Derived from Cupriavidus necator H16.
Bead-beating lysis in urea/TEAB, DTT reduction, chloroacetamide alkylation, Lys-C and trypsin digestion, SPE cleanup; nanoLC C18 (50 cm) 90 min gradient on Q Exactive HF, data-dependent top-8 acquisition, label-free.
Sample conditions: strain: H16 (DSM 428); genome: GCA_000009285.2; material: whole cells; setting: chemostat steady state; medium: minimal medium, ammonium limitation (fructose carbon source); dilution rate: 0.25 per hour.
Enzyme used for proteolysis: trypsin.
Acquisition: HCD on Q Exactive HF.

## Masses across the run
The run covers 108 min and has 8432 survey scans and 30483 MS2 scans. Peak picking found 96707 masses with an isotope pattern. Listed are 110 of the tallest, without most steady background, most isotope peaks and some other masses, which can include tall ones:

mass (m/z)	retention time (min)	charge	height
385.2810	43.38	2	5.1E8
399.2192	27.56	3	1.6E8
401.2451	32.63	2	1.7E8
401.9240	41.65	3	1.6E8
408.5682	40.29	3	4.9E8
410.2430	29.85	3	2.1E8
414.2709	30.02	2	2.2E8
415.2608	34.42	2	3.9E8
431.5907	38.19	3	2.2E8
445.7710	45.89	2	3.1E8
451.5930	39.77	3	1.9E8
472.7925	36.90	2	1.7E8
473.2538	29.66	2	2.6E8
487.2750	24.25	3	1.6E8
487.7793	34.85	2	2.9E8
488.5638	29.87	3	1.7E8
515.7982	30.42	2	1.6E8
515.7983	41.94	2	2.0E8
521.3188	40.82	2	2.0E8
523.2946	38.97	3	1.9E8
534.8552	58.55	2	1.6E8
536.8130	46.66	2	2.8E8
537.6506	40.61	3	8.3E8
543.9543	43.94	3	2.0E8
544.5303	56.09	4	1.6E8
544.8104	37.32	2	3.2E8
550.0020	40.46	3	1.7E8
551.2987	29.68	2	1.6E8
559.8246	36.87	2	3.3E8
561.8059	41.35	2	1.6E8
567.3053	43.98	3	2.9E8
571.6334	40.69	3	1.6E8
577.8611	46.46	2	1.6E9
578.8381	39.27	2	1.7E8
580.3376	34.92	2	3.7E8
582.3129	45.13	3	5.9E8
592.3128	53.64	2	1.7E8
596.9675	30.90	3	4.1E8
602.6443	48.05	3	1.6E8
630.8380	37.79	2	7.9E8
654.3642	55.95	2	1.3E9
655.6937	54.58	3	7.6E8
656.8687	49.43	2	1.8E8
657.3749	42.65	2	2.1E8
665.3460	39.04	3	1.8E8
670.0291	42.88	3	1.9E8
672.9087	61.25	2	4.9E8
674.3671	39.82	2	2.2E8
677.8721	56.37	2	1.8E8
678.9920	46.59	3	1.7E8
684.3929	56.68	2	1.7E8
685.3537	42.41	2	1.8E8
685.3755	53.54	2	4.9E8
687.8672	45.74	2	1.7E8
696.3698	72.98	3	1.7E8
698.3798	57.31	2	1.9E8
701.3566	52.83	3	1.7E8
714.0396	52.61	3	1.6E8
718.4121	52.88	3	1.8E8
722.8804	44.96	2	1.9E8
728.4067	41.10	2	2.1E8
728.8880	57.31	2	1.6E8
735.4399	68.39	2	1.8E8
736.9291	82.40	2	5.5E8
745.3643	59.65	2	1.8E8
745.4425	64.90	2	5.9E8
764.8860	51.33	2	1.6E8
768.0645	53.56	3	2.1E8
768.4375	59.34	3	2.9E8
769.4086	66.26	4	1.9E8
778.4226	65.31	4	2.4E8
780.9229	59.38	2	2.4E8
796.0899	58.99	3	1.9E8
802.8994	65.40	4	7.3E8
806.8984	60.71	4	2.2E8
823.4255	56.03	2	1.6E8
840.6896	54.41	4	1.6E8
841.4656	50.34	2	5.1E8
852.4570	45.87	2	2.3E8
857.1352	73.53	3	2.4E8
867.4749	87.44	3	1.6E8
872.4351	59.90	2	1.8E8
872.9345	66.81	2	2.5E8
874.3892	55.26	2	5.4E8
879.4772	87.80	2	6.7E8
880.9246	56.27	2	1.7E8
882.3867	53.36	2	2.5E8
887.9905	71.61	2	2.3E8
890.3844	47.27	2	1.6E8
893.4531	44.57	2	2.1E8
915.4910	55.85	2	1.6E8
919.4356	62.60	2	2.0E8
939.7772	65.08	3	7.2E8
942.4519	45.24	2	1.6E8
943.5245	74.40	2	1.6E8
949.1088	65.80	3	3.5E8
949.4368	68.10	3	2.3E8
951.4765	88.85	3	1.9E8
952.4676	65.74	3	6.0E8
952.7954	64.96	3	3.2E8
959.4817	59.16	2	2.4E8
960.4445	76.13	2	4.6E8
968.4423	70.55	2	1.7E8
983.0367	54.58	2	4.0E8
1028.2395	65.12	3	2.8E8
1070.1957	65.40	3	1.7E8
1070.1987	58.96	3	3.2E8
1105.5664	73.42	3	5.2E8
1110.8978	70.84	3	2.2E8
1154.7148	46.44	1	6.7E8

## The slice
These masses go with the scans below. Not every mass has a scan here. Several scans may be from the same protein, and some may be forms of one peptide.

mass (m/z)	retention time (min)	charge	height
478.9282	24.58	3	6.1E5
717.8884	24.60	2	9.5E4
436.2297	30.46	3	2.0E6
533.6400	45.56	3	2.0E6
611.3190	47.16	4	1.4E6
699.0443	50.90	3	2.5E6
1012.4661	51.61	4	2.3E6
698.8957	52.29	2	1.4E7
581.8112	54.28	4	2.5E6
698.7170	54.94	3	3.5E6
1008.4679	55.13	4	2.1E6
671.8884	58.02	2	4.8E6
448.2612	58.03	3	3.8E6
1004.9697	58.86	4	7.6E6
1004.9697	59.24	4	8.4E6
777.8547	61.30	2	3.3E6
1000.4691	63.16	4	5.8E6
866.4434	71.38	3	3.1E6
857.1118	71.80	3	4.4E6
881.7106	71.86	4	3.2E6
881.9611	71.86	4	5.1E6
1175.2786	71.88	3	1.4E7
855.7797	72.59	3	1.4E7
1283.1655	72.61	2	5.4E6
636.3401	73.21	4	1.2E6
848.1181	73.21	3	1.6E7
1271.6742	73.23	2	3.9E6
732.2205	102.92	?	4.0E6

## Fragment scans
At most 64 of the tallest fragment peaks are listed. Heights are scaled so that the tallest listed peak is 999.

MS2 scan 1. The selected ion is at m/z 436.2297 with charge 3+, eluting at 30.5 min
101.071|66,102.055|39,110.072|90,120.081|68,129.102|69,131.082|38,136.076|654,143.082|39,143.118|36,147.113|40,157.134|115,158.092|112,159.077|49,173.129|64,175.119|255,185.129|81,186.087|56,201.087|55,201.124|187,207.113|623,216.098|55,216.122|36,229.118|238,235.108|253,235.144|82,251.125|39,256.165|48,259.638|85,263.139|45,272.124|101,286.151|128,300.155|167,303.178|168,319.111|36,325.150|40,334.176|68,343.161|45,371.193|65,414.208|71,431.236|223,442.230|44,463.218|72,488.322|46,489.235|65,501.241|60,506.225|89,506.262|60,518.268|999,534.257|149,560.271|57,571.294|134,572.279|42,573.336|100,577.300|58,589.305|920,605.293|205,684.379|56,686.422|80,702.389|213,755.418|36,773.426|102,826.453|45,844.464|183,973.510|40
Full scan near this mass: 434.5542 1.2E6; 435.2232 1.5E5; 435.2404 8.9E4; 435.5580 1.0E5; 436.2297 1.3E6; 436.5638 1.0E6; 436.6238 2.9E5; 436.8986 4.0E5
Assigned peaks: 175.119 y(1) | 303.178 y(2) | 431.236 y(3) | 216.122 y(3)^2+ | 518.268 y(4) | 259.638 y(4)^2+ | 589.305 y(5) | 702.389 y(6) | 773.426 y(7) | 844.464 y(8) | 973.510 y(9) | 235.108 b(2) | 334.176 b(3) | 463.218 b(4) | 534.257 b(5) | 605.293 b(6) | 158.092 y(1)-NH3 | 286.151 y(2)-NH3 | 414.208 y(3)-NH3 | 501.241 y(4)-NH3 | 251.125 y(4)-NH3^2+ | 571.294 y(5)-H2O | 572.279 y(5)-NH3 | 684.379 y(6)-H2O | 755.418 y(7)-H2O | 826.453 y(8)-H2O | 207.113 a(2) | 506.262 a(5) | 577.300 a(6) | 131.082 int. AS-CO | 143.082 int. AA | 157.134 int. AL-CO | 159.077 int. AS | 185.129 int. AL | 201.087 int. EA | 201.124 int. VE-CO | 216.098 int. SQ | 229.118 int. VE | 235.144 int. YV-CO | 256.165 int. AAL | 263.139 int. YV | 272.124 int. EAA | 300.155 int. VEA | 371.193 int. VEAA | 101.071 Imm-Q | 102.055 Imm-E | 136.076 Imm-Y
First choice: AYVEAALASQQR - 0.99

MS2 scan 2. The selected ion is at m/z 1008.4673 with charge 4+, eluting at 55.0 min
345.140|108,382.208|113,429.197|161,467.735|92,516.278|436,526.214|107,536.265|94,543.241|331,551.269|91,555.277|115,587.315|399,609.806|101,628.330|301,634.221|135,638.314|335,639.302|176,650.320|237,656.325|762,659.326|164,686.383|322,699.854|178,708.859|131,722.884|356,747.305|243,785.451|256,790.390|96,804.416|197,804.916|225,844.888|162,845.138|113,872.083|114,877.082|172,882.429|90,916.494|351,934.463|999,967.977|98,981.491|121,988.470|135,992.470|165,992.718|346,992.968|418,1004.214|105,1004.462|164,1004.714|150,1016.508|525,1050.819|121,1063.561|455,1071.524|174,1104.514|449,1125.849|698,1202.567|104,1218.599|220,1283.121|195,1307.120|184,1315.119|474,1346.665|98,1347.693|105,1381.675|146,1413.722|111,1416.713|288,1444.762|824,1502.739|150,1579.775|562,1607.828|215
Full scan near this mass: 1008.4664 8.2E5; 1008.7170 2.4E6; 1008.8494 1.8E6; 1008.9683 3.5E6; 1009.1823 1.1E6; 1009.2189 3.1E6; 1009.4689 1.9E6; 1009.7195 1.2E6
Assigned peaks: 934.463 y(8) | 467.735 y(8)^2+ | 1071.524 y(9) | 536.265 y(9)^2+ | 1218.599 y(10) | 1502.739 y(13) | 967.977 y(16)^2+ | 1016.508 y(17)^2+ | 1315.119 y(22)^2+ | 877.082 y(22)^3+ | 1125.849 y(28)^3+ | 429.197 b(4) | 543.241 b(5) | 656.325 b(6) | 882.429 b(8) | 1283.121 y(22)-CH4SO^2+ | 526.214 b(5)-NH3 | 638.314 b(6)-H2O | 639.302 b(6)-NH3 | 628.330 a(6) | 992.470 p-CH4SO^4+ | 1004.214 p-NH3^4+ | 345.140 int. TEN | 555.277 int. PTENL | 634.221 int. PEMM[Oxidation]E | 747.305 int. PEMM[Oxidation]EL | 992.718 p-CH4SO^4+ isotope | 992.968 p-CH4SO^4+ 2nd isotope | 1004.462 p-NH3^4+ isotope | 1004.714 p-NH3^4+ 2nd isotope
First choice: TPTENLPEMM[Oxidation]ELPESM[Oxidation]HPWFVGVQFHPEFTSTPR - 0.45; alternatively TPTENLPEM[Oxidation]MELPESM[Oxidation]HPWFVGVQFHPEFTSTPR - 0.30; alternatively TPTENLPEM[Oxidation]M[Oxidation]ELPESMHPWFVGVQFHPEFTSTPR - 0.15

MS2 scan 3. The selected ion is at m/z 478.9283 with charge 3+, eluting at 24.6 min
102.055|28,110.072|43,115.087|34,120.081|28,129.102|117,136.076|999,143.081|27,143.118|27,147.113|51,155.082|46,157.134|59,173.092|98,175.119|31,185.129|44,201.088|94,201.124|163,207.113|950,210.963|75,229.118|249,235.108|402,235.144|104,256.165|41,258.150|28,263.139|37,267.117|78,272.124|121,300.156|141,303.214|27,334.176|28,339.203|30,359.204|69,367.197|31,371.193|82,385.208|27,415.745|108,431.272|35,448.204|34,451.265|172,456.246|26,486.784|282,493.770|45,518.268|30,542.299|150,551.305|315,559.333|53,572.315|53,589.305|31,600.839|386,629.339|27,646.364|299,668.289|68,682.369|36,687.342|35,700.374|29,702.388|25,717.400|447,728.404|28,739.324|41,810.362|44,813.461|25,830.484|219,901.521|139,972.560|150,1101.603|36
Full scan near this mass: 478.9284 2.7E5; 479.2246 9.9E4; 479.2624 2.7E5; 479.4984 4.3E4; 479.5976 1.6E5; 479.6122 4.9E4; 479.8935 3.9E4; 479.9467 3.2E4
Relative to scan 1, this peptide measures about 128.10 Da heavier. Shared peaks include that scan's b(2) and b(3). Moved by the same mass: scan 1's y(1) to 303.214 (y(2) here), y(2) to 431.272 (y(3) here), y(3) to 559.333 (y(4) here), y(4) to 646.364 (y(5) here), y(5) to 717.400 (y(6) here).
Assigned peaks: 147.113 y(1) | 303.214 y(2) | 431.272 y(3) | 559.333 y(4) | 646.364 y(5) | 717.400 y(6) | 359.204 y(6)^2+ | 830.484 y(7) | 415.745 y(7)^2+ | 901.521 y(8) | 451.265 y(8)^2+ | 972.560 y(9) | 486.784 y(9)^2+ | 1101.603 y(10) | 551.305 y(10)^2+ | 600.839 y(11)^2+ | 682.369 y(12)^2+ | 235.108 b(2) | 334.176 b(3) | 129.102 y(1)-H2O | 629.339 y(5)-NH3 | 813.461 y(7)-NH3 | 700.374 b(7)-H2O | 207.113 a(2) | 115.087 int. AA-CO | 143.081 int. AA | 157.134 int. AL-CO | 173.092 int. EA-CO | 185.129 int. AL | 201.088 int. EA | 201.124 int. VE-CO | 229.118 int. VE | 235.144 int. YV-CO | 256.165 int. AAL | 263.139 int. YV | 272.124 int. EAA | 300.156 int. VEA | 371.193 int. VEAA | 385.208 int. EAAL | 102.055 Imm-E | 136.076 Imm-Y
First choice: AYVEAALASQQRK - 0.99

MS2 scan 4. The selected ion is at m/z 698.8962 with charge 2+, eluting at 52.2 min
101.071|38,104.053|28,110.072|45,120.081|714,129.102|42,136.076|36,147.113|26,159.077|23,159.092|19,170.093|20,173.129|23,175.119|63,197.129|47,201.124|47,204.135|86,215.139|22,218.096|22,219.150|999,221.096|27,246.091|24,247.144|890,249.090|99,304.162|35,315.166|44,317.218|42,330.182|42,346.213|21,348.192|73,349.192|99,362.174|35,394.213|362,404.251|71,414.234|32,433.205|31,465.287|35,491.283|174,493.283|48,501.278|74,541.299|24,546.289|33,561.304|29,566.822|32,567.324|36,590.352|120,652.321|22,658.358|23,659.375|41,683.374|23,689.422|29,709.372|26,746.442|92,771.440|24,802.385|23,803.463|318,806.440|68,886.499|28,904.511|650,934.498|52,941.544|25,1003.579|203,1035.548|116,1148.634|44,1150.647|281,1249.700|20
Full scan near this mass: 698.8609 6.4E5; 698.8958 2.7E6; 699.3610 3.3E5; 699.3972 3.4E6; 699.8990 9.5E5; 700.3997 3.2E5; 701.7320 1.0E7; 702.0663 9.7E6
Assigned peaks: 147.113 y(1) | 204.135 y(2) | 317.218 y(3) | 404.251 y(4) | 491.283 y(5) | 590.352 y(6) | 689.422 y(7) | 746.442 y(8) | 803.463 y(9) | 904.511 y(10) | 1003.579 y(11) | 1150.647 y(12) | 247.144 b(2) | 394.213 b(3) | 493.283 b(4) | 129.102 y(1)-H2O | 886.499 y(10)-H2O | 566.822 y(12)-H2O^2+ | 219.150 a(2) | 465.287 a(4) | 159.077 int. TG | 173.129 int. VT-CO | 201.124 int. VT | 315.166 int. VTGG | 330.182 int. FVT-H2O | 346.213 int. VFV | 348.192 int. FVT | 120.081 Imm-F | 567.324 y(12)-H2O^2+ isotope
First choice: FVFVTGGVVSSLGK - 0.99
Likely interfering peptide: M[Oxidation]TLTQFLIEER, charge 2, m/z 698.86; its peaks: 175.119 y(1) | 249.090 b(2) | 304.162 y(2) | 362.174 b(3) | 433.205 y(3) | 546.289 y(4) | 659.375 y(5) | 806.440 y(6) | 934.498 y(7) | 1035.548 y(8) | 1148.634 y(9)

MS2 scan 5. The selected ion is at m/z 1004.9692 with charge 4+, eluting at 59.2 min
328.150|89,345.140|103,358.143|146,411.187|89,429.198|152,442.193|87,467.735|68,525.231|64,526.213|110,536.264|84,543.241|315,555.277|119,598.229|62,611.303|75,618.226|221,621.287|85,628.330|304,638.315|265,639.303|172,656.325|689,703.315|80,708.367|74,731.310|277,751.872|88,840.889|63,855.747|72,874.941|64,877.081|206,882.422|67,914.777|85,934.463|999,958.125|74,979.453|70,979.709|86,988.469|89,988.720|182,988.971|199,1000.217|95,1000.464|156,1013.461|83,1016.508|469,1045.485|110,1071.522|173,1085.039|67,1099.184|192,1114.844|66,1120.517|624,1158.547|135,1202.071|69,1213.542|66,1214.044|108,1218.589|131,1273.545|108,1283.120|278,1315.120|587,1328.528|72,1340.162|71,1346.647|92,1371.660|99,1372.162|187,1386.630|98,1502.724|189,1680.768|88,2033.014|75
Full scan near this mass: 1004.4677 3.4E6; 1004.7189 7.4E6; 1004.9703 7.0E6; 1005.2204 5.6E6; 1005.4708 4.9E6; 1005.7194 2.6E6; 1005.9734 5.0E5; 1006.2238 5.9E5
Assigned peaks: 708.367 y(6) | 934.463 y(8) | 467.735 y(8)^2+ | 1071.522 y(9) | 536.264 y(9)^2+ | 1218.589 y(10) | 1346.647 y(11) | 751.872 y(13)^2+ | 874.941 y(15)^2+ | 1016.508 y(17)^2+ | 1085.039 y(18)^2+ | 1158.547 y(19)^2+ | 1202.071 y(20)^2+ | 1315.120 y(22)^2+ | 877.081 y(22)^3+ | 1371.660 y(23)^2+ | 914.777 y(23)^3+ | 1120.517 y(28)^3+ | 429.198 b(4) | 543.241 b(5) | 656.325 b(6) | 882.422 b(8) | 1013.461 b(9) | 1273.545 b(11) | 1386.630 b(12) | 1283.120 y(22)-CH4SO^2+ | 411.187 b(4)-H2O | 525.231 b(5)-H2O | 526.213 b(5)-NH3 | 638.315 b(6)-H2O | 639.303 b(6)-NH3 | 628.330 a(6) | 988.469 p-CH4SO^4+ | 1000.217 p-NH3^4+ | 328.150 int. PTE | 345.140 int. TEN | 358.143 int. PEM | 442.193 int. PTEN | 555.277 int. PTENL | 598.229 int. PESM[Oxidation]H | 618.226 int. PEMME | 731.310 int. PEMMEL | 988.720 p-CH4SO^4+ isotope | 988.971 p-CH4SO^4+ 2nd isotope | 1000.464 p-NH3^4+ isotope | 1372.162 y(23)^2+ isotope
First choice: TPTENLPEMMELPESM[Oxidation]HPWFVGVQFHPEFTSTPR as its M+2 isotope - 0.98

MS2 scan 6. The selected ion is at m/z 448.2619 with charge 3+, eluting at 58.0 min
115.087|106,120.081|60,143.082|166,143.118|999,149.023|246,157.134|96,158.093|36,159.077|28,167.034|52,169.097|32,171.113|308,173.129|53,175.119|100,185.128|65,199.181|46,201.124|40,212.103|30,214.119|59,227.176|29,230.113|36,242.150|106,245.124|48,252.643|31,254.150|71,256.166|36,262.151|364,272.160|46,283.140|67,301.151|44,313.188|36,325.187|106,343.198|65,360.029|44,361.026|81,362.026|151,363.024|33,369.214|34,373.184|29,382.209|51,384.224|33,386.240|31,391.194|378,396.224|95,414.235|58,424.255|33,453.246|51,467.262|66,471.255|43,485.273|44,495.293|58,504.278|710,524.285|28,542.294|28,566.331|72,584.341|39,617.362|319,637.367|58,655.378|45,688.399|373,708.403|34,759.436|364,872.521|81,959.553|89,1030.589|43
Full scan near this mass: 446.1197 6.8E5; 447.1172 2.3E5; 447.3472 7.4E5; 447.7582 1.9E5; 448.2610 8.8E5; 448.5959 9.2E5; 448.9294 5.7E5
Assigned peaks: 175.119 y(1) | 262.151 y(2) | 391.194 y(3) | 504.278 y(4) | 252.643 y(4)^2+ | 617.362 y(5) | 688.399 y(6) | 759.436 y(7) | 872.521 y(8) | 959.553 y(9) | 1030.589 y(10) | 171.113 b(2) | 242.150 b(3) | 313.188 b(4) | 384.224 b(5) | 471.255 b(6) | 584.341 b(7) | 655.378 b(8) | 158.093 y(1)-NH3 | 245.124 y(2)-NH3 | 373.184 y(3)-H2O | 453.246 b(6)-H2O | 566.331 b(7)-H2O | 637.367 b(8)-H2O | 708.403 b(9)-H2O | 143.118 a(2) | 115.087 int. AA-CO | 143.082 int. AA | 157.134 int. IA-CO | 159.077 int. AS | 173.129 int. SL-CO | 185.128 int. IA | 199.181 int. IL-CO | 201.124 int. SL | 212.103 int. AAS-H2O | 214.119 int. AAA | 227.176 int. IL | 230.113 int. AAS | 254.150 int. ASL-H2O | 256.166 int. IAA | 272.160 int. ASL | 301.151 int. AAAS | 343.198 int. AASL
First choice: GIAAASLAAILESR - 0.99

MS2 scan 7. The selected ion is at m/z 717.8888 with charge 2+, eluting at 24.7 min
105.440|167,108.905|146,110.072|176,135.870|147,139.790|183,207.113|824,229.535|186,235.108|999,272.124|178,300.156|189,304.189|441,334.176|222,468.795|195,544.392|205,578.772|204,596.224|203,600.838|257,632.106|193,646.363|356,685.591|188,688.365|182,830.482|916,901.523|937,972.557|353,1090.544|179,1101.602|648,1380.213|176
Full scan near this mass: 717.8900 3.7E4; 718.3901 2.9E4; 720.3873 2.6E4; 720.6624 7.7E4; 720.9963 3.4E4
The same neutral mass as scan 3, in a different charge state and at about the same time. Shared peaks include that scan's b(2), b(3), y(5), y(7), y(8), y(9), y(10) and y(11)^2+.
Assigned peaks: 646.363 y(5) | 830.482 y(7) | 901.523 y(8) | 972.557 y(9) | 1101.602 y(10) | 600.838 y(11)^2+ | 235.108 b(2) | 334.176 b(3) | 207.113 a(2) | 272.124 int. EAA | 300.156 int. VEA
First choice: AYVEAALASQQRK - 0.99

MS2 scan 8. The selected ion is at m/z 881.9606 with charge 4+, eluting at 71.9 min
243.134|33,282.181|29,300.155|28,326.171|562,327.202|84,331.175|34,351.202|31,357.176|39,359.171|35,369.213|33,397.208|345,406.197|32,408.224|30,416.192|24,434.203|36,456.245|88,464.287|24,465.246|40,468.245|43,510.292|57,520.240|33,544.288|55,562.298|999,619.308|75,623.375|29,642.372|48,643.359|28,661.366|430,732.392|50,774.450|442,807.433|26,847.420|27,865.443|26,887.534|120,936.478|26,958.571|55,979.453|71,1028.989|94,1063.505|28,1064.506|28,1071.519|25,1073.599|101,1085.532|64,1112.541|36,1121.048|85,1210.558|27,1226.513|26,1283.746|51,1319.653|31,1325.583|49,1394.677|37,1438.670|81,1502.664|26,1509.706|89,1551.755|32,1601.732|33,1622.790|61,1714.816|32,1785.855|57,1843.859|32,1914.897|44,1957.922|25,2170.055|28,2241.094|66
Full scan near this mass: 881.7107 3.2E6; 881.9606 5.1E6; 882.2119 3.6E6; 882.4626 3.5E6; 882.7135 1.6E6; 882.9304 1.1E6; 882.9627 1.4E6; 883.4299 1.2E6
Assigned peaks: 351.202 y(3) | 408.224 y(4) | 465.246 y(5) | 562.298 y(6) | 661.366 y(7) | 774.450 y(8) | 887.534 y(9) | 958.571 y(10) | 1073.599 y(11) | 1283.746 y(13) | 642.372 y(13)^2+ | 327.202 b(3) | 456.245 b(4) | 619.308 b(5) | 732.392 b(6) | 847.420 b(7) | 979.453 b(17)^2+ | 1028.989 b(18)^2+ | 2170.055 b(19) | 1085.532 b(19)^2+ | 2241.094 b(20) | 1121.048 b(20)^2+ | 1112.541 b(20)-NH3^2+ | 243.134 int. IE | 282.181 int. LAP | 300.155 int. LDA | 326.171 int. PLD | 357.176 int. NIE | 359.171 int. PGGF | 397.208 int. APLD | 406.197 int. IEY | 416.192 int. PGGFG | 510.292 int. PLDAI | 520.240 int. NIEY | 623.375 int. PLDAIL
First choice: VNIEYIDSEELESGHLEVLAPLDAILVPGGFGK as its M+1 isotope - 0.99

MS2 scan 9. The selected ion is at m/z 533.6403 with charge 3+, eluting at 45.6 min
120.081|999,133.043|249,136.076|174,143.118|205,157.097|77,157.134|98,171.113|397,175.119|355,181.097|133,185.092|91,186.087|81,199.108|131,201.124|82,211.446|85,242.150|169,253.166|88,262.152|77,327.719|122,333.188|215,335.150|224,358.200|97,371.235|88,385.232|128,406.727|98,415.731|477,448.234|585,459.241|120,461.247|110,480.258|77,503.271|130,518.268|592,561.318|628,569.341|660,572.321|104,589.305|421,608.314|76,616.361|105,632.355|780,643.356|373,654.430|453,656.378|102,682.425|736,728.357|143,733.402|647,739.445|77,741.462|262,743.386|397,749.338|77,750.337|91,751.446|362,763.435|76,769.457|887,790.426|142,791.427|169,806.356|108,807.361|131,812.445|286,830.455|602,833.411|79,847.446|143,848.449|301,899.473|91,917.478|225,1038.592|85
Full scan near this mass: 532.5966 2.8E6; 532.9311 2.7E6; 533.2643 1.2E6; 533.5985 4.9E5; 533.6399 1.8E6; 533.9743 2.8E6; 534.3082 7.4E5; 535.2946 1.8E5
Assigned peaks: 175.119 y(1) | 335.150 y(2) | 448.234 y(3) | 561.318 y(4) | 632.355 y(5) | 733.402 y(6) | 830.455 y(7) | 415.731 y(7)^2+ | 569.341 b(5) | 682.425 b(6) | 769.457 b(7) | 385.232 b(7)^2+ | 1038.592 b(10) | 358.200 y(6)-H2O^2+ | 812.445 y(7)-H2O | 406.727 y(7)-H2O^2+ | 899.473 y(8)-H2O | 253.166 b(2)-NH3 | 751.446 b(7)-H2O | 654.430 a(6) | 741.462 a(7) | 143.118 int. IG-CO | 157.097 int. SP-CO | 171.113 int. IG | 181.097 int. PT-H2O | 185.092 int. SP | 199.108 int. PT | 201.124 int. IS | 133.043 Imm-C(cam)
First choice: LREIGISPTALLC[Carbamidomethyl]R - 0.99

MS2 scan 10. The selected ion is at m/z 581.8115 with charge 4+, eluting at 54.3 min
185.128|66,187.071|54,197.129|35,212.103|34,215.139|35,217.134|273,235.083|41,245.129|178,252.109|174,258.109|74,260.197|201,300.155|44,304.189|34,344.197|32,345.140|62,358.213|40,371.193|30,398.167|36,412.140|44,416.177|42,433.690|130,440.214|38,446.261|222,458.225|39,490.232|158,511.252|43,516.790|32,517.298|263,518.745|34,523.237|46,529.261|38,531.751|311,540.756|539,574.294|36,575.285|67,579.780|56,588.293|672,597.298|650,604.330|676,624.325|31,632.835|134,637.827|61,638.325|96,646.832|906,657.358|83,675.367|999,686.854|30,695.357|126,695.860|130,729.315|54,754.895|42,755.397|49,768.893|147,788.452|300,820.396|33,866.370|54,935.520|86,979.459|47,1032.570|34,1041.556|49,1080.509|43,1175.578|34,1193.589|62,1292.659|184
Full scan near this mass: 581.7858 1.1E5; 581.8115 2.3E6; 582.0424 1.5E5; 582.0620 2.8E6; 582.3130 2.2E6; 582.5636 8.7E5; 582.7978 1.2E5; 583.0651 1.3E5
Assigned peaks: 260.197 y(2) | 446.261 y(4) | 517.298 y(5) | 604.330 y(6) | 675.367 y(7) | 788.452 y(8) | 935.520 y(9) | 1032.570 y(10) | 516.790 y(10)^2+ | 252.109 b(2) | 412.140 b(3) | 729.315 b(6) | 866.370 b(7) | 433.690 b(7)^2+ | 979.459 b(8) | 490.232 b(8)^2+ | 1080.509 b(9) | 540.756 b(9)^2+ | 1193.589 b(10) | 597.298 b(10)^2+ | 1292.659 b(11) | 646.832 b(11)^2+ | 695.357 b(12)^2+ | 768.893 b(13)^2+ | 657.358 y(7)-H2O | 235.083 b(2)-NH3 | 531.751 b(9)-H2O^2+ | 1175.578 b(10)-H2O | 588.293 b(10)-H2O^2+ | 637.827 b(11)-H2O^2+ | 638.325 b(11)-NH3^2+ | 185.128 int. IA | 187.071 int. GE | 197.129 int. VP | 215.139 int. LT | 217.134 int. PF-CO | 245.129 int. PF | 258.109 int. AGE | 300.155 int. GEL | 344.197 int. VPF | 345.140 int. SAGE | 358.213 int. PFI | 371.193 int. AGEL | 695.860 b(12)^2+ isotope
First choice: NHC[Carbamidomethyl]AFVHLTLVPFIASAGELK - 0.99

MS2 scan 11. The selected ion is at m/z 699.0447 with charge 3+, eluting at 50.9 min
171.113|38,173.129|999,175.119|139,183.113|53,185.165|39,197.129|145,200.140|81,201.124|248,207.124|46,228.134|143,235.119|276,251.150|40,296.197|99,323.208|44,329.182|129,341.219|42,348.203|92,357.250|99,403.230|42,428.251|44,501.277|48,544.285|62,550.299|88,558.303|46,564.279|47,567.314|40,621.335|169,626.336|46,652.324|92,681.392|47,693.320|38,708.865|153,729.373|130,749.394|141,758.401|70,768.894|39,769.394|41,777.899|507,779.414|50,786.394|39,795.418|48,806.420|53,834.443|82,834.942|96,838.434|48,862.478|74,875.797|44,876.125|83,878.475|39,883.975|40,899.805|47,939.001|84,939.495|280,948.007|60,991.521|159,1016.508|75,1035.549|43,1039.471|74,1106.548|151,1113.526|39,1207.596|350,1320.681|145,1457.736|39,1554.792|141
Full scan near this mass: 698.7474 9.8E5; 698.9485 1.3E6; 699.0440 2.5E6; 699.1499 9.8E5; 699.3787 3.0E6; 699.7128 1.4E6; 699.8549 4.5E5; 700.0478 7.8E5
Assigned peaks: 175.119 y(1) | 403.230 y(3) | 550.299 y(4) | 621.335 y(5) | 749.394 y(6) | 862.478 y(7) | 991.521 y(8) | 1106.548 y(9) | 1207.596 y(10) | 1320.681 y(11) | 1457.736 y(12) | 729.373 y(12)^2+ | 1554.792 y(13) | 777.899 y(13)^2+ | 834.443 y(14)^2+ | 883.975 y(15)^2+ | 948.007 y(16)^2+ | 201.124 b(2) | 329.182 b(3) | 428.251 b(4) | 652.324 y(11)-NH3^2+ | 768.894 y(13)-H2O^2+ | 769.394 y(13)-NH3^2+ | 939.001 y(16)-H2O^2+ | 939.495 y(16)-NH3^2+ | 183.113 b(2)-H2O | 838.434 b(15)-NH3^2+ | 173.129 a(2) | 200.140 int. VQ-CO | 207.124 int. PH-CO | 228.134 int. VQ | 235.119 int. PH | 251.150 int. HI | 341.219 int. QVI | 348.203 int. IPH | 564.279 int. PHITN[Deamidated] | 693.320 int. PHITN[Deamidated]E | 834.942 y(14)^2+ isotope
First choice: TVQVIPHITN[Deamidated]EIQAFVER - 0.99

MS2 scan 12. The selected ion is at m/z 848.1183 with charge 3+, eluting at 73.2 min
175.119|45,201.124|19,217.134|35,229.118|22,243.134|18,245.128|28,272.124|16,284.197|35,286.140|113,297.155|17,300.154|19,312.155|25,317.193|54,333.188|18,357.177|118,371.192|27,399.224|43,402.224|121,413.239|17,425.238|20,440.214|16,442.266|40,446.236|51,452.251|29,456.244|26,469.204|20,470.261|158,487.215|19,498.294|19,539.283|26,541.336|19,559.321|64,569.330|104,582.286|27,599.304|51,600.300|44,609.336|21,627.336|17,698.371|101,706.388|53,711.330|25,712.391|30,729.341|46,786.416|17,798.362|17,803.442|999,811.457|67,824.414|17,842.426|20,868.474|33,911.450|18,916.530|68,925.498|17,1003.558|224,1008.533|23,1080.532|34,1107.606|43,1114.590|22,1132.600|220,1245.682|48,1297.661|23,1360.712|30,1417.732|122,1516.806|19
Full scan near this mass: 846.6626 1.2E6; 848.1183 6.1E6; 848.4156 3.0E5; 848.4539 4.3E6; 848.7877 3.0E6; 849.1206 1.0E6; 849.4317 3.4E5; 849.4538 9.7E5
Assigned peaks: 175.119 y(1) | 317.193 y(3) | 446.236 y(4) | 559.321 y(5) | 706.388 y(6) | 803.442 y(7) | 402.224 y(7)^2+ | 916.530 y(8) | 1003.558 y(9) | 1132.600 y(10) | 1245.682 y(11) | 1360.712 y(12) | 1417.732 y(13) | 1516.806 y(14) | 286.140 b(3) | 357.177 b(4) | 470.261 b(5) | 569.330 b(6) | 698.371 b(7) | 811.457 b(8) | 868.474 b(9) | 925.498 b(10) | 1297.661 b(14) | 786.416 y(7)-NH3 | 1114.590 y(10)-H2O | 452.251 b(5)-H2O | 1008.533 b(11)-H2O | 1107.606 b(12)-H2O | 442.266 a(5) | 541.336 a(6) | 201.124 int. TV | 217.134 int. PF-CO | 229.118 int. VE | 243.134 int. EI | 245.128 int. PF | 272.124 int. VGD | 284.197 int. VAL | 300.154 int. EIG | 399.224 int. DVAL | 413.239 int. ALVE
First choice: ADVALVEIGGTVGDIESLPFLEAAR - 0.99

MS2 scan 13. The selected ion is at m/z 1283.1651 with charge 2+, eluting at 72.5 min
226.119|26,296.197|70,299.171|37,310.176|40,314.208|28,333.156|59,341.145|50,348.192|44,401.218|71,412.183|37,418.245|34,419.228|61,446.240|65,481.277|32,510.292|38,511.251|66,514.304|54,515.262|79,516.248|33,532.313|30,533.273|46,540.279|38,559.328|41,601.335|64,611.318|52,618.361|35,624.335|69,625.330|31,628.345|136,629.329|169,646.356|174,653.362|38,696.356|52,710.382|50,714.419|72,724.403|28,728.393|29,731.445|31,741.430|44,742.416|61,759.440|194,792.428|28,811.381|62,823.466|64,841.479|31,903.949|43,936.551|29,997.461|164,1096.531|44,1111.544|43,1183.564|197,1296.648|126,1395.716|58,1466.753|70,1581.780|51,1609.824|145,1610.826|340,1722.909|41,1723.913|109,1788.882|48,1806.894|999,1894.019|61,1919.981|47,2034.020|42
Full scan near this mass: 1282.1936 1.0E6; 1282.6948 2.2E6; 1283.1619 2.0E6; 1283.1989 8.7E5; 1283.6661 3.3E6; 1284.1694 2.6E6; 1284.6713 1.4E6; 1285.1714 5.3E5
Assigned peaks: 310.176 y(2) | 510.292 y(4) | 696.356 y(6) | 811.381 y(7) | 997.461 y(8) | 1096.531 y(9) | 1183.564 y(10) | 1296.648 y(11) | 1395.716 y(12) | 1466.753 y(13) | 1581.780 y(14) | 1806.894 y(16) | 903.949 y(16)^2+ | 1919.981 y(17) | 2034.020 y(18) | 314.208 b(3) | 532.313 b(5) | 646.356 b(6) | 759.440 b(7) | 1788.882 y(16)-H2O | 296.197 b(3)-H2O | 514.304 b(5)-H2O | 628.345 b(6)-H2O | 629.329 b(6)-NH3 | 741.430 b(7)-H2O | 742.416 b(7)-NH3 | 618.361 a(6) | 731.445 a(7) | 226.119 int. PQ | 299.171 int. ANI | 333.156 int. FAN | 341.145 int. PQD | 348.192 int. SLF | 412.183 int. PQDA | 419.228 int. SLFA | 446.240 int. LFAN | 511.251 int. PQDAV | 624.335 int. PQDAVI
First choice: ISLFANIPQDAVISVWDADSIYK - 0.99
Likely interfering peptide: GTALGSALGILPGGGAALASFAAYSLEK, charge 2, m/z 1282.19; its peaks: 728.393 b(9) | 841.479 b(10) | 1609.824 y(17) | 1722.909 y(18)

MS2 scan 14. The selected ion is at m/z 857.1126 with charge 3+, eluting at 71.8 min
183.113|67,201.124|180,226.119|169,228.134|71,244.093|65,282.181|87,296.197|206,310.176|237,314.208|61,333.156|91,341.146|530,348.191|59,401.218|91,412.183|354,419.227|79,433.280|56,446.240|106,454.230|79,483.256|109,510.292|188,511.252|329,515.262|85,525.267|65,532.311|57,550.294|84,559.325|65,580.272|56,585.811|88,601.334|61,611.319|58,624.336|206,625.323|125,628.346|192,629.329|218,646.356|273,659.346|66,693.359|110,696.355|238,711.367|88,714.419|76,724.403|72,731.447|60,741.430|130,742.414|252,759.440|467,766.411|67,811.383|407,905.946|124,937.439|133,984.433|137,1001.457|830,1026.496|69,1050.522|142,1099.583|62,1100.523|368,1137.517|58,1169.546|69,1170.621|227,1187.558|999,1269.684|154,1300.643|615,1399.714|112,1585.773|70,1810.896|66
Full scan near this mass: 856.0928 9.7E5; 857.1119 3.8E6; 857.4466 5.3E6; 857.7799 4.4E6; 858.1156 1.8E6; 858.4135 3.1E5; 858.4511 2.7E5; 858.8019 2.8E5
Against scan 13, this peptide measures about 4.00 Da heavier. Recurring here: scan 13's b(3), b(5), b(6), b(7), y(2), y(4), y(6) and y(7). Shifted by that mass: scan 13's y(8) to 1001.457, y(9) to 1100.523, y(10) to 1187.558, y(11) to 1300.643, y(12) to 1399.714.
Assigned peaks: 310.176 y(2) | 510.292 y(4) | 625.323 y(5) | 696.355 y(6) | 811.383 y(7) | 1001.457 y(8) | 1100.523 y(9) | 1187.558 y(10) | 1300.643 y(11) | 1399.714 y(12) | 1585.773 y(14) | 1810.896 y(16) | 905.946 y(16)^2+ | 201.124 b(2) | 314.208 b(3) | 532.311 b(5) | 646.356 b(6) | 759.440 b(7) | 1099.583 b(10) | 1170.621 b(11) | 1269.684 b(12) | 984.433 y(8)-NH3 | 1169.546 y(10)-H2O | 183.113 b(2)-H2O | 296.197 b(3)-H2O | 628.346 b(6)-H2O | 629.329 b(6)-NH3 | 741.430 b(7)-H2O | 742.414 b(7)-NH3 | 731.447 a(7) | 226.119 int. PQ | 228.134 int. NI | 244.093 int. QD | 333.156 int. FAN | 341.146 int. PQD | 348.191 int. SLF | 412.183 int. PQDA | 419.227 int. SLFA | 446.240 int. LFAN | 454.230 int. IPQD | 511.252 int. PQDAV | 624.336 int. PQDAVI
First choice: ISLFANIPQDAVISVW[Trp->Kynurenin]DADSIYK - 0.90

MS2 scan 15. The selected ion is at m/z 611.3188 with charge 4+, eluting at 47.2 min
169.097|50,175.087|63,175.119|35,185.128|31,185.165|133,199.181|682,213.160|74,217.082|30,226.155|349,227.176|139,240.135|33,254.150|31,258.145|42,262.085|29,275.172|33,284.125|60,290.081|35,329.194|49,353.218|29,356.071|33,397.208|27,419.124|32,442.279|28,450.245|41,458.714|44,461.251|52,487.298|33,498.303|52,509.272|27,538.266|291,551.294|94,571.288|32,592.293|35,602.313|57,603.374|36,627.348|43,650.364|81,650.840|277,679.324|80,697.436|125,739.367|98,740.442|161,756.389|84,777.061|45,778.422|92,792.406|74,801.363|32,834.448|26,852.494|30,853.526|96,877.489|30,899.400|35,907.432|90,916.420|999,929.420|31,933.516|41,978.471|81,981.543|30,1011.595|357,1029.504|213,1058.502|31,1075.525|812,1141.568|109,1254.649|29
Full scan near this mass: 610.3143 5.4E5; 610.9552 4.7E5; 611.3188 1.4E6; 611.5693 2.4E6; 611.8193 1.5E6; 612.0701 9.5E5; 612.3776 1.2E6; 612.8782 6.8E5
Assigned peaks: 275.172 y(2) | 461.251 y(3) | 592.293 y(4) | 679.324 y(5) | 792.406 y(6) | 907.432 y(7) | 978.471 y(8) | 1075.525 y(9) | 538.266 y(9)^2+ | 602.313 y(10)^2+ | 650.840 y(11)^2+ | 739.367 y(18)^3+ | 777.061 y(19)^3+ | 227.176 b(2) | 258.145 y(2)-NH3 | 1058.502 y(9)-NH3 | 756.389 y(13)-NH3^2+ | 199.181 a(2) | 169.097 int. PA | 226.155 int. PK | 262.085 int. C[Carbamidomethyl]E-CO | 284.125 int. PAD | 290.081 int. C[Carbamidomethyl]E | 397.208 int. PADL | 419.124 int. C[Carbamidomethyl]EE | 498.303 int. LRLD | 509.272 int. PKPAD
First choice: LIC[Carbamidomethyl]EELRLDPKPADLSMWQK - 0.99

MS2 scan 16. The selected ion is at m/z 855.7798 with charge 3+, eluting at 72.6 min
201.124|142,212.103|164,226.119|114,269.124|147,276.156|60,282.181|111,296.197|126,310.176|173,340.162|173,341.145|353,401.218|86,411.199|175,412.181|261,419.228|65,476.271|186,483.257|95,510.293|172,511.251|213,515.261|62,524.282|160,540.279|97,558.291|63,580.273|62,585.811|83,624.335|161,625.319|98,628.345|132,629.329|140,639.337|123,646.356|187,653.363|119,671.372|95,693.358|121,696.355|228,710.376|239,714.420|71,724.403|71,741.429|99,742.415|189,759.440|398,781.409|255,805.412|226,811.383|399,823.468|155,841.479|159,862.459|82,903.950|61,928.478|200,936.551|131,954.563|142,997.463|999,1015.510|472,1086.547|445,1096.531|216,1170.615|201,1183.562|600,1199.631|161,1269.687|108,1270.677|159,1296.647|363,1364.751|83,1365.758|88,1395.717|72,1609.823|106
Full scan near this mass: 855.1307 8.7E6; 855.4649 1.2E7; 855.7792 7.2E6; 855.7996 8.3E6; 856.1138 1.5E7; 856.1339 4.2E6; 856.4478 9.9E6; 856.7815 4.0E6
The same neutral mass as scan 13, at another charge and at about the same time. Shared peaks include that scan's y(6), y(7), y(8), y(9), y(10), y(11), y(12) and y(16)^2+.
Assigned peaks: 310.176 y(2) | 510.293 y(4) | 625.319 y(5) | 696.355 y(6) | 811.383 y(7) | 997.463 y(8) | 1096.531 y(9) | 1183.562 y(10) | 1296.647 y(11) | 1395.717 y(12) | 903.950 y(16)^2+ | 201.124 b(2) | 646.356 b(6) | 759.440 b(7) | 1170.615 b(11) | 1269.687 b(12) | 296.197 b(3)-H2O | 628.345 b(6)-H2O | 629.329 b(6)-NH3 | 741.429 b(7)-H2O | 742.415 b(7)-NH3 | 1364.751 b(13)-H2O | 226.119 int. PQ | 341.145 int. PQD | 412.181 int. PQDA | 419.228 int. SLFA | 511.251 int. PQDAV | 624.335 int. PQDAVI | 1365.758 b(13)-H2O isotope
First choice: ISLFANIPQDAVISVWDADSIYK - 0.99

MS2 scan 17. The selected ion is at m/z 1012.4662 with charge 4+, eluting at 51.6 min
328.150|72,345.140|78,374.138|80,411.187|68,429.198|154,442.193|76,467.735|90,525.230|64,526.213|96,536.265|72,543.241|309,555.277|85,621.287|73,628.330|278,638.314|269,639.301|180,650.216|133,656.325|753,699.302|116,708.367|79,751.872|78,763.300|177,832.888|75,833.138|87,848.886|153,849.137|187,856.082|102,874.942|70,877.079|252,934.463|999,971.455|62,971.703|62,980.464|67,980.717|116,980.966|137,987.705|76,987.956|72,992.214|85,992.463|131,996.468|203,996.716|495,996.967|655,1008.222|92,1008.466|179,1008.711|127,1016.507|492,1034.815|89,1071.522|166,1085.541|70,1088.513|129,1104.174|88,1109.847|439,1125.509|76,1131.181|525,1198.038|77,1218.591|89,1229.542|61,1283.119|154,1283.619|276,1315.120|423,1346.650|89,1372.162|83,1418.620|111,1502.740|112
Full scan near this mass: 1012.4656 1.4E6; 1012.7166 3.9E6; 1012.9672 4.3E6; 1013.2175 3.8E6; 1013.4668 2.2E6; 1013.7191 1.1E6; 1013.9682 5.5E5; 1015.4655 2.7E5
Assigned peaks: 708.367 y(6) | 934.463 y(8) | 467.735 y(8)^2+ | 1071.522 y(9) | 536.265 y(9)^2+ | 1218.591 y(10) | 1346.650 y(11) | 1502.740 y(13) | 751.872 y(13)^2+ | 874.942 y(15)^2+ | 1016.507 y(17)^2+ | 1315.120 y(22)^2+ | 877.079 y(22)^3+ | 1131.181 y(28)^3+ | 429.198 b(4) | 543.241 b(5) | 656.325 b(6) | 1418.620 b(12) | 1283.119 y(22)-CH4SO^2+ | 411.187 b(4)-H2O | 525.230 b(5)-H2O | 526.213 b(5)-NH3 | 638.314 b(6)-H2O | 639.301 b(6)-NH3 | 628.330 a(6) | 996.468 p-CH4SO^4+ | 328.150 int. PTE | 345.140 int. TEN | 442.193 int. PTEN | 555.277 int. PTENL | 650.216 int. PEMM[Dioxidation]E | 763.300 int. PEMM[Dioxidation]EL | 996.716 p-CH4SO^4+ isotope | 996.967 p-CH4SO^4+ 2nd isotope | 1283.619 y(22)-CH4SO^2+ isotope
First choice: TPTENLPEMM[Dioxidation]ELPESM[Oxidation]HPWFVGVQFHPEFTSTPR - 0.20; alternatively TPTENLPEM[Dioxidation]MELPESM[Oxidation]HPWFVGVQFHPEFTSTPR - 0.15

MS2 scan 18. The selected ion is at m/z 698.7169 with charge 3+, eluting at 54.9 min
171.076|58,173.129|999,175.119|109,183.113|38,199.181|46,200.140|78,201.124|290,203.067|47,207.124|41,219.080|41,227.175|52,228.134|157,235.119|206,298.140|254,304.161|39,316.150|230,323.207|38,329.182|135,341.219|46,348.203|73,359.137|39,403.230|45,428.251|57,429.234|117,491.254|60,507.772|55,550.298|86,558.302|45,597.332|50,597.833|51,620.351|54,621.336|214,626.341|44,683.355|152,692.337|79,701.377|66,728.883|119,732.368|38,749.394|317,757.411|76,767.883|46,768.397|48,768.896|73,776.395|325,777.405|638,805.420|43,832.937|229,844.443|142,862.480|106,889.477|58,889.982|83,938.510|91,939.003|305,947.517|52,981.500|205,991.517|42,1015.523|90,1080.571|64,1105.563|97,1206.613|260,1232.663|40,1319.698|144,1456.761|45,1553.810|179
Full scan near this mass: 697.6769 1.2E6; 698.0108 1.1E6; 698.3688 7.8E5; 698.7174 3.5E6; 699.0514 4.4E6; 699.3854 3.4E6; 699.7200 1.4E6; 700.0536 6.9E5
Compared with scan 11, this peptide measures about 0.98 Da lighter. The peaks in common include scan 11's b(4), y(1), y(3), y(4), y(5), y(6), y(7) and y(8). Moved by the same mass, divided by the ion's charge: that scan's y(9) to 1105.563, y(10) to 1206.613, y(11) to 1319.698, y(12) to 1456.761, y(12)^2+ to 728.883.
Assigned peaks: 175.119 y(1) | 304.161 y(2) | 403.230 y(3) | 550.298 y(4) | 621.336 y(5) | 749.394 y(6) | 862.480 y(7) | 991.517 y(8) | 1105.563 y(9) | 1206.613 y(10) | 1319.698 y(11) | 1456.761 y(12) | 728.883 y(12)^2+ | 1553.810 y(13) | 777.405 y(13)^2+ | 947.517 y(16)^2+ | 201.124 b(2) | 329.182 b(3) | 428.251 b(4) | 1232.663 b(11) | 732.368 y(6)-NH3 | 768.397 y(13)-H2O^2+ | 768.896 y(13)-NH3^2+ | 938.510 y(16)-H2O^2+ | 939.003 y(16)-NH3^2+ | 183.113 b(2)-H2O | 173.129 a(2) | 200.140 int. VQ-CO | 207.124 int. PH-CO | 228.134 int. VQ | 235.119 int. PH | 341.219 int. QVI | 348.203 int. IPH | 692.337 int. PHITNE
First choice: TVQVIPHITNEIQAFVER - 0.99
Likely interfering peptide: DSLLLWGDIVHSHAVQFR, charge 3, m/z 698.37; its peaks: 203.067 b(2) | 316.150 b(3) | 429.234 b(4) | 620.351 y(5) | 757.411 y(6) | 844.443 y(7) | 981.500 y(8) | 1080.571 y(9)

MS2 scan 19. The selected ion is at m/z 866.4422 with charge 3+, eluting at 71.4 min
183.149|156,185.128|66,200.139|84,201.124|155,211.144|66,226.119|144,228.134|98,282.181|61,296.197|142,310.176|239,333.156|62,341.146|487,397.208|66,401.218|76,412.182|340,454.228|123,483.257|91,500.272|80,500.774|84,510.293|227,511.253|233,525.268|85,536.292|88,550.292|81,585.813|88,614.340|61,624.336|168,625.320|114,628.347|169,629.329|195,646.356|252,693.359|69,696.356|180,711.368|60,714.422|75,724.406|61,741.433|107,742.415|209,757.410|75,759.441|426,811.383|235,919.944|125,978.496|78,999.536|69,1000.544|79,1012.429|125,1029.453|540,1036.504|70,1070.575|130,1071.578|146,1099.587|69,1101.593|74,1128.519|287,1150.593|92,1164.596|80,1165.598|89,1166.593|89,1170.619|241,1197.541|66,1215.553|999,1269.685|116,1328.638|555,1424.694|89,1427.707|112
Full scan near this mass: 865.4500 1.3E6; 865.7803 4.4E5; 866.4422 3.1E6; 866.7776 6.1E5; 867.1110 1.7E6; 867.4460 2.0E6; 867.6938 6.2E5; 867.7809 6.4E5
Against scan 16, this peptide measures about 31.99 Da heavier. Shared peaks include scan 16's b(7), b(11), b(12), y(2), y(4), y(5), y(6) and y(7). Moved by the same mass: that scan's y(8) to 1029.453, y(9) to 1128.519, y(10) to 1215.553, y(11) to 1328.638, y(12) to 1427.707.
Assigned peaks: 310.176 y(2) | 510.293 y(4) | 625.320 y(5) | 696.356 y(6) | 811.383 y(7) | 1029.453 y(8) | 1128.519 y(9) | 1215.553 y(10) | 1328.638 y(11) | 1427.707 y(12) | 919.944 y(16)^2+ | 201.124 b(2) | 646.356 b(6) | 759.441 b(7) | 1099.587 b(10) | 1170.619 b(11) | 1269.685 b(12) | 1012.429 y(8)-NH3 | 1197.541 y(10)-H2O | 296.197 b(3)-H2O | 628.347 b(6)-H2O | 629.329 b(6)-NH3 | 741.433 b(7)-H2O | 742.415 b(7)-NH3 | 1071.578 a(10) | 183.149 int. IP-CO | 200.139 int. NI-CO | 211.144 int. IP | 226.119 int. PQ | 228.134 int. NI | 333.156 int. FAN | 341.146 int. PQD | 412.182 int. PQDA | 454.228 int. IPQD | 511.253 int. PQDAV | 624.336 int. PQDAVI
First choice: ISLFANIPQDAVISVW[Dioxidation]DADSIYK - 0.90

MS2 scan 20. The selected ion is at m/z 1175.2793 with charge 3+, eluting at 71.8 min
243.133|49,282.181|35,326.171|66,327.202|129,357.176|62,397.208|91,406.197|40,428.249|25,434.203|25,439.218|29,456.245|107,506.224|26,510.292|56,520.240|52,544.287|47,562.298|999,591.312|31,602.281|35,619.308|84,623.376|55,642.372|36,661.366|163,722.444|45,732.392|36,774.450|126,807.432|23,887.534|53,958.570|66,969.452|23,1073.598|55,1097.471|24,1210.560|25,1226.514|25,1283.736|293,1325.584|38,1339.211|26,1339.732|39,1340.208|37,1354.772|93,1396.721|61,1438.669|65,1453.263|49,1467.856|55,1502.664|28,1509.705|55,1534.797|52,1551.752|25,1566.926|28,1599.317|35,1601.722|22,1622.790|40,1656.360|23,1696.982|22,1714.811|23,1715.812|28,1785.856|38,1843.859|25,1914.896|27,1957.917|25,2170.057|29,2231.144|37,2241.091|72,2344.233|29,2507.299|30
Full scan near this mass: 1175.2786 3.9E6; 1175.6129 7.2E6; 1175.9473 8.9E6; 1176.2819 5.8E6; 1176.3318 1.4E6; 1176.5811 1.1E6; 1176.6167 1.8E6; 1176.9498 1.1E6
Assigned peaks: 562.298 y(6) | 661.366 y(7) | 774.450 y(8) | 887.534 y(9) | 958.570 y(10) | 1073.598 y(11) | 1283.736 y(13) | 642.372 y(13)^2+ | 1354.772 y(14) | 1467.856 y(15) | 1566.926 y(16) | 1339.211 y(26)^2+ | 1396.721 y(27)^2+ | 1453.263 y(28)^2+ | 1534.797 y(29)^2+ | 1599.317 y(30)^2+ | 327.202 b(3) | 456.245 b(4) | 619.308 b(5) | 732.392 b(6) | 1957.917 b(17) | 2170.057 b(19) | 2241.091 b(20) | 439.218 b(4)-NH3 | 602.281 b(5)-NH3 | 428.249 a(4) | 591.312 a(5) | 243.133 int. IE | 282.181 int. LAP | 326.171 int. PLD | 357.176 int. NIE | 397.208 int. APLD | 406.197 int. IEY | 510.292 int. PLDAI | 520.240 int. NIEY | 623.376 int. PLDAIL
First choice: VNIEYIDSEELESGHLEVLAPLDAILVPGGFGK - 0.90

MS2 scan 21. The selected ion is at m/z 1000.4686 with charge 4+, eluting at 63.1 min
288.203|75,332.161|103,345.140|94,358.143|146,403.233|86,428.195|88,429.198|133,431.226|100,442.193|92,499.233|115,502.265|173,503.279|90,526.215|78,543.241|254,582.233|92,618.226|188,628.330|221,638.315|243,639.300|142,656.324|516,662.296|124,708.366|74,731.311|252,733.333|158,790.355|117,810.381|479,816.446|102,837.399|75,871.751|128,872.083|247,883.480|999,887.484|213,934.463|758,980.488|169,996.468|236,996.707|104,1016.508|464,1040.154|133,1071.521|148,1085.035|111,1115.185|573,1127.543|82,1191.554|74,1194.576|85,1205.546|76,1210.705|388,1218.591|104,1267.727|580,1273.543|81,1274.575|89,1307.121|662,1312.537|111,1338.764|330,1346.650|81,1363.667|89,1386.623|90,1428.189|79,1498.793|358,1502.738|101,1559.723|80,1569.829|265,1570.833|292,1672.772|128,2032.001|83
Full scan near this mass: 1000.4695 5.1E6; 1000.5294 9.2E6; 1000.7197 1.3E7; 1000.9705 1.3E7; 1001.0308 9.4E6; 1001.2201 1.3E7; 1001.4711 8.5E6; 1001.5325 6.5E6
Assigned peaks: 708.366 y(6) | 934.463 y(8) | 1071.521 y(9) | 1218.591 y(10) | 1346.650 y(11) | 1502.738 y(13) | 2032.001 y(17) | 1016.508 y(17)^2+ | 1085.035 y(18)^2+ | 1307.121 y(22)^2+ | 871.751 y(22)^3+ | 1363.667 y(23)^2+ | 1428.189 y(24)^2+ | 1115.185 y(28)^3+ | 429.198 b(4) | 543.241 b(5) | 656.324 b(6) | 1273.543 b(11) | 1386.623 b(12) | 526.215 b(5)-NH3 | 638.315 b(6)-H2O | 639.300 b(6)-NH3 | 628.330 a(6) | 345.140 int. TEN | 358.143 int. PEM | 403.233 int. FVGV | 442.193 int. PTEN | 582.233 int. PESMH | 618.226 int. PEMME | 731.311 int. PEMMEL | 872.083 y(22)^3+ isotope
First choice: TPTENLPEMMELPESMHPWFVGVQFHPEFTSTPR - 0.90
Likely interfering peptide: YAPVAC[Carbamidomethyl]AGPLLAAEIDALGK, charge 2, m/z 1000.53; its peaks: 332.161 b(3) | 431.226 b(4) | 502.265 b(5) | 503.279 y(5) | 662.296 b(6) | 733.333 b(7) | 790.355 b(8) | 816.446 y(8) | 887.484 y(9) | 1210.705 y(12) | 1267.727 y(13) | 1338.764 y(14) | 1498.793 y(15) | 1569.829 y(16)

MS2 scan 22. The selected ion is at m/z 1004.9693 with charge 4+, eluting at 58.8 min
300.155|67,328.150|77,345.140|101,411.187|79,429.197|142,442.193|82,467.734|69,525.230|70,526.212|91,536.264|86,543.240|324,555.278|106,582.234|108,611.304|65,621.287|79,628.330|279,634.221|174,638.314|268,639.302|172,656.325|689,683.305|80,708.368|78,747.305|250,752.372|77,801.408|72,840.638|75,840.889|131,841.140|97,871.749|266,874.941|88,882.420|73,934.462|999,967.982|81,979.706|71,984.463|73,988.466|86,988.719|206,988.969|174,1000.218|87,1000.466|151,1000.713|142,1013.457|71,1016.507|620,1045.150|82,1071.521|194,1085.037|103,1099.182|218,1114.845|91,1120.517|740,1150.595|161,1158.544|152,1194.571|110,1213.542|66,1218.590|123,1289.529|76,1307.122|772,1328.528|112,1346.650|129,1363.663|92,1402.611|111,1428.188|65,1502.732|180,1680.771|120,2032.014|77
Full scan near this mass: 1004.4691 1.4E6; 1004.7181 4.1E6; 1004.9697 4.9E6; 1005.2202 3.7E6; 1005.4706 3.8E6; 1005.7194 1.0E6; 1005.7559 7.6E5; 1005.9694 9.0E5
Assigned peaks: 708.368 y(6) | 934.462 y(8) | 467.734 y(8)^2+ | 1071.521 y(9) | 536.264 y(9)^2+ | 1218.590 y(10) | 1346.650 y(11) | 1502.732 y(13) | 801.408 y(14)^2+ | 874.941 y(15)^2+ | 967.982 y(16)^2+ | 2032.014 y(17) | 1016.507 y(17)^2+ | 1085.037 y(18)^2+ | 1307.122 y(22)^2+ | 871.749 y(22)^3+ | 1363.663 y(23)^2+ | 1428.188 y(24)^2+ | 1045.150 y(26)^3+ | 1120.517 y(28)^3+ | 300.155 b(3) | 429.197 b(4) | 543.240 b(5) | 656.325 b(6) | 882.420 b(8) | 1013.457 b(9) | 1289.529 b(11) | 1402.611 b(12) | 411.187 b(4)-H2O | 525.230 b(5)-H2O | 526.212 b(5)-NH3 | 638.314 b(6)-H2O | 639.302 b(6)-NH3 | 628.330 a(6) | 988.466 p-CH4SO^4+ | 1000.218 p-NH3^4+ | 328.150 int. PTE | 345.140 int. TEN | 442.193 int. PTEN | 555.278 int. PTENL | 582.234 int. PESMH | 634.221 int. PEMM[Oxidation]E | 747.305 int. PEMM[Oxidation]EL | 988.719 p-CH4SO^4+ isotope | 988.969 p-CH4SO^4+ 2nd isotope | 1000.466 p-NH3^4+ isotope | 1000.713 p-NH3^4+ 2nd isotope
First choice: TPTENLPEMM[Oxidation]ELPESMHPWFVGVQFHPEFTSTPR as its M+2 isotope - 0.90; alternatively TPTENLPEM[Oxidation]MELPESMHPWFVGVQFHPEFTSTPR as its M+2 isotope - 0.10

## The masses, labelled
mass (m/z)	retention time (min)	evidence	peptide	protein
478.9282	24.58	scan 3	AYVEAALASQQRK	pyrG
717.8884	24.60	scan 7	AYVEAALASQQRK	pyrG
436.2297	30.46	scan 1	AYVEAALASQQR	pyrG
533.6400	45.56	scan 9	LREIGISPTALLC[Carbamidomethyl]R	pyrG
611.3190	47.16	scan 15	LIC[Carbamidomethyl]EELRLDPKPADLSMWQK	pyrG
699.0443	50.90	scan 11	TVQVIPHITN[Deamidated]EIQAFVER	pyrG
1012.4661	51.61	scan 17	TPTENLPEMM[Dioxidation]ELPESM[Oxidation]HPWFVGVQFHPEFTSTPR (only a guess)	pyrG, if the peptide is right
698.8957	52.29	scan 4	FVFVTGGVVSSLGK	pyrG
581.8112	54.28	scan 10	NHC[Carbamidomethyl]AFVHLTLVPFIASAGELK	pyrG
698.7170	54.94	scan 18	TVQVIPHITNEIQAFVER	pyrG
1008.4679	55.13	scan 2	TPTENLPEMM[Oxidation]ELPESM[Oxidation]HPWFVGVQFHPEFTSTPR (site uncertain)	pyrG
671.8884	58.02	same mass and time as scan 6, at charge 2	GIAAASLAAILESR	pyrG
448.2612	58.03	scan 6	GIAAASLAAILESR	pyrG
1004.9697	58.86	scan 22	TPTENLPEMM[Oxidation]ELPESMHPWFVGVQFHPEFTSTPR as its M+2 isotope (site uncertain)	pyrG
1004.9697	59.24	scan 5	TPTENLPEMMELPESM[Oxidation]HPWFVGVQFHPEFTSTPR as its M+2 isotope	pyrG
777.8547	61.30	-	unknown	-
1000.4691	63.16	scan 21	TPTENLPEMMELPESMHPWFVGVQFHPEFTSTPR	pyrG
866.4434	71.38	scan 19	ISLFANIPQDAVISVW[Dioxidation]DADSIYK	pyrG
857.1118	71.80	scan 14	ISLFANIPQDAVISVW[Trp->Kynurenin]DADSIYK	pyrG
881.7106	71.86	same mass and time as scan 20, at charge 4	VNIEYIDSEELESGHLEVLAPLDAILVPGGFGK	pyrG
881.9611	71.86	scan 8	VNIEYIDSEELESGHLEVLAPLDAILVPGGFGK as its M+1 isotope	pyrG
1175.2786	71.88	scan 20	VNIEYIDSEELESGHLEVLAPLDAILVPGGFGK	pyrG
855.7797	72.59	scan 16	ISLFANIPQDAVISVWDADSIYK	pyrG
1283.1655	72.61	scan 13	ISLFANIPQDAVISVWDADSIYK	pyrG
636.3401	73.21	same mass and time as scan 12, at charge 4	ADVALVEIGGTVGDIESLPFLEAAR	pyrG
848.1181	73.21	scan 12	ADVALVEIGGTVGDIESLPFLEAAR	pyrG
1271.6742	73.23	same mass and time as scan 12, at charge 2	ADVALVEIGGTVGDIESLPFLEAAR	pyrG
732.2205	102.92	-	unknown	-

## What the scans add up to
- Scans 1, 2, 3, 4, 5, 6, 7, 8, 9, 10, 11, 12, 13, 14, 15, 16, 18, 19, 20, 21 and 22: 12 peptides of CTP synthase (pyrG, Q0KCE5). These scans cover residues 4-31, 111-128, 138-162, 171-191, 202-215, 228-250, 263-282, 327-359, 495-528 and 536-548 of its 550 residues. Scan 17 may belong here too.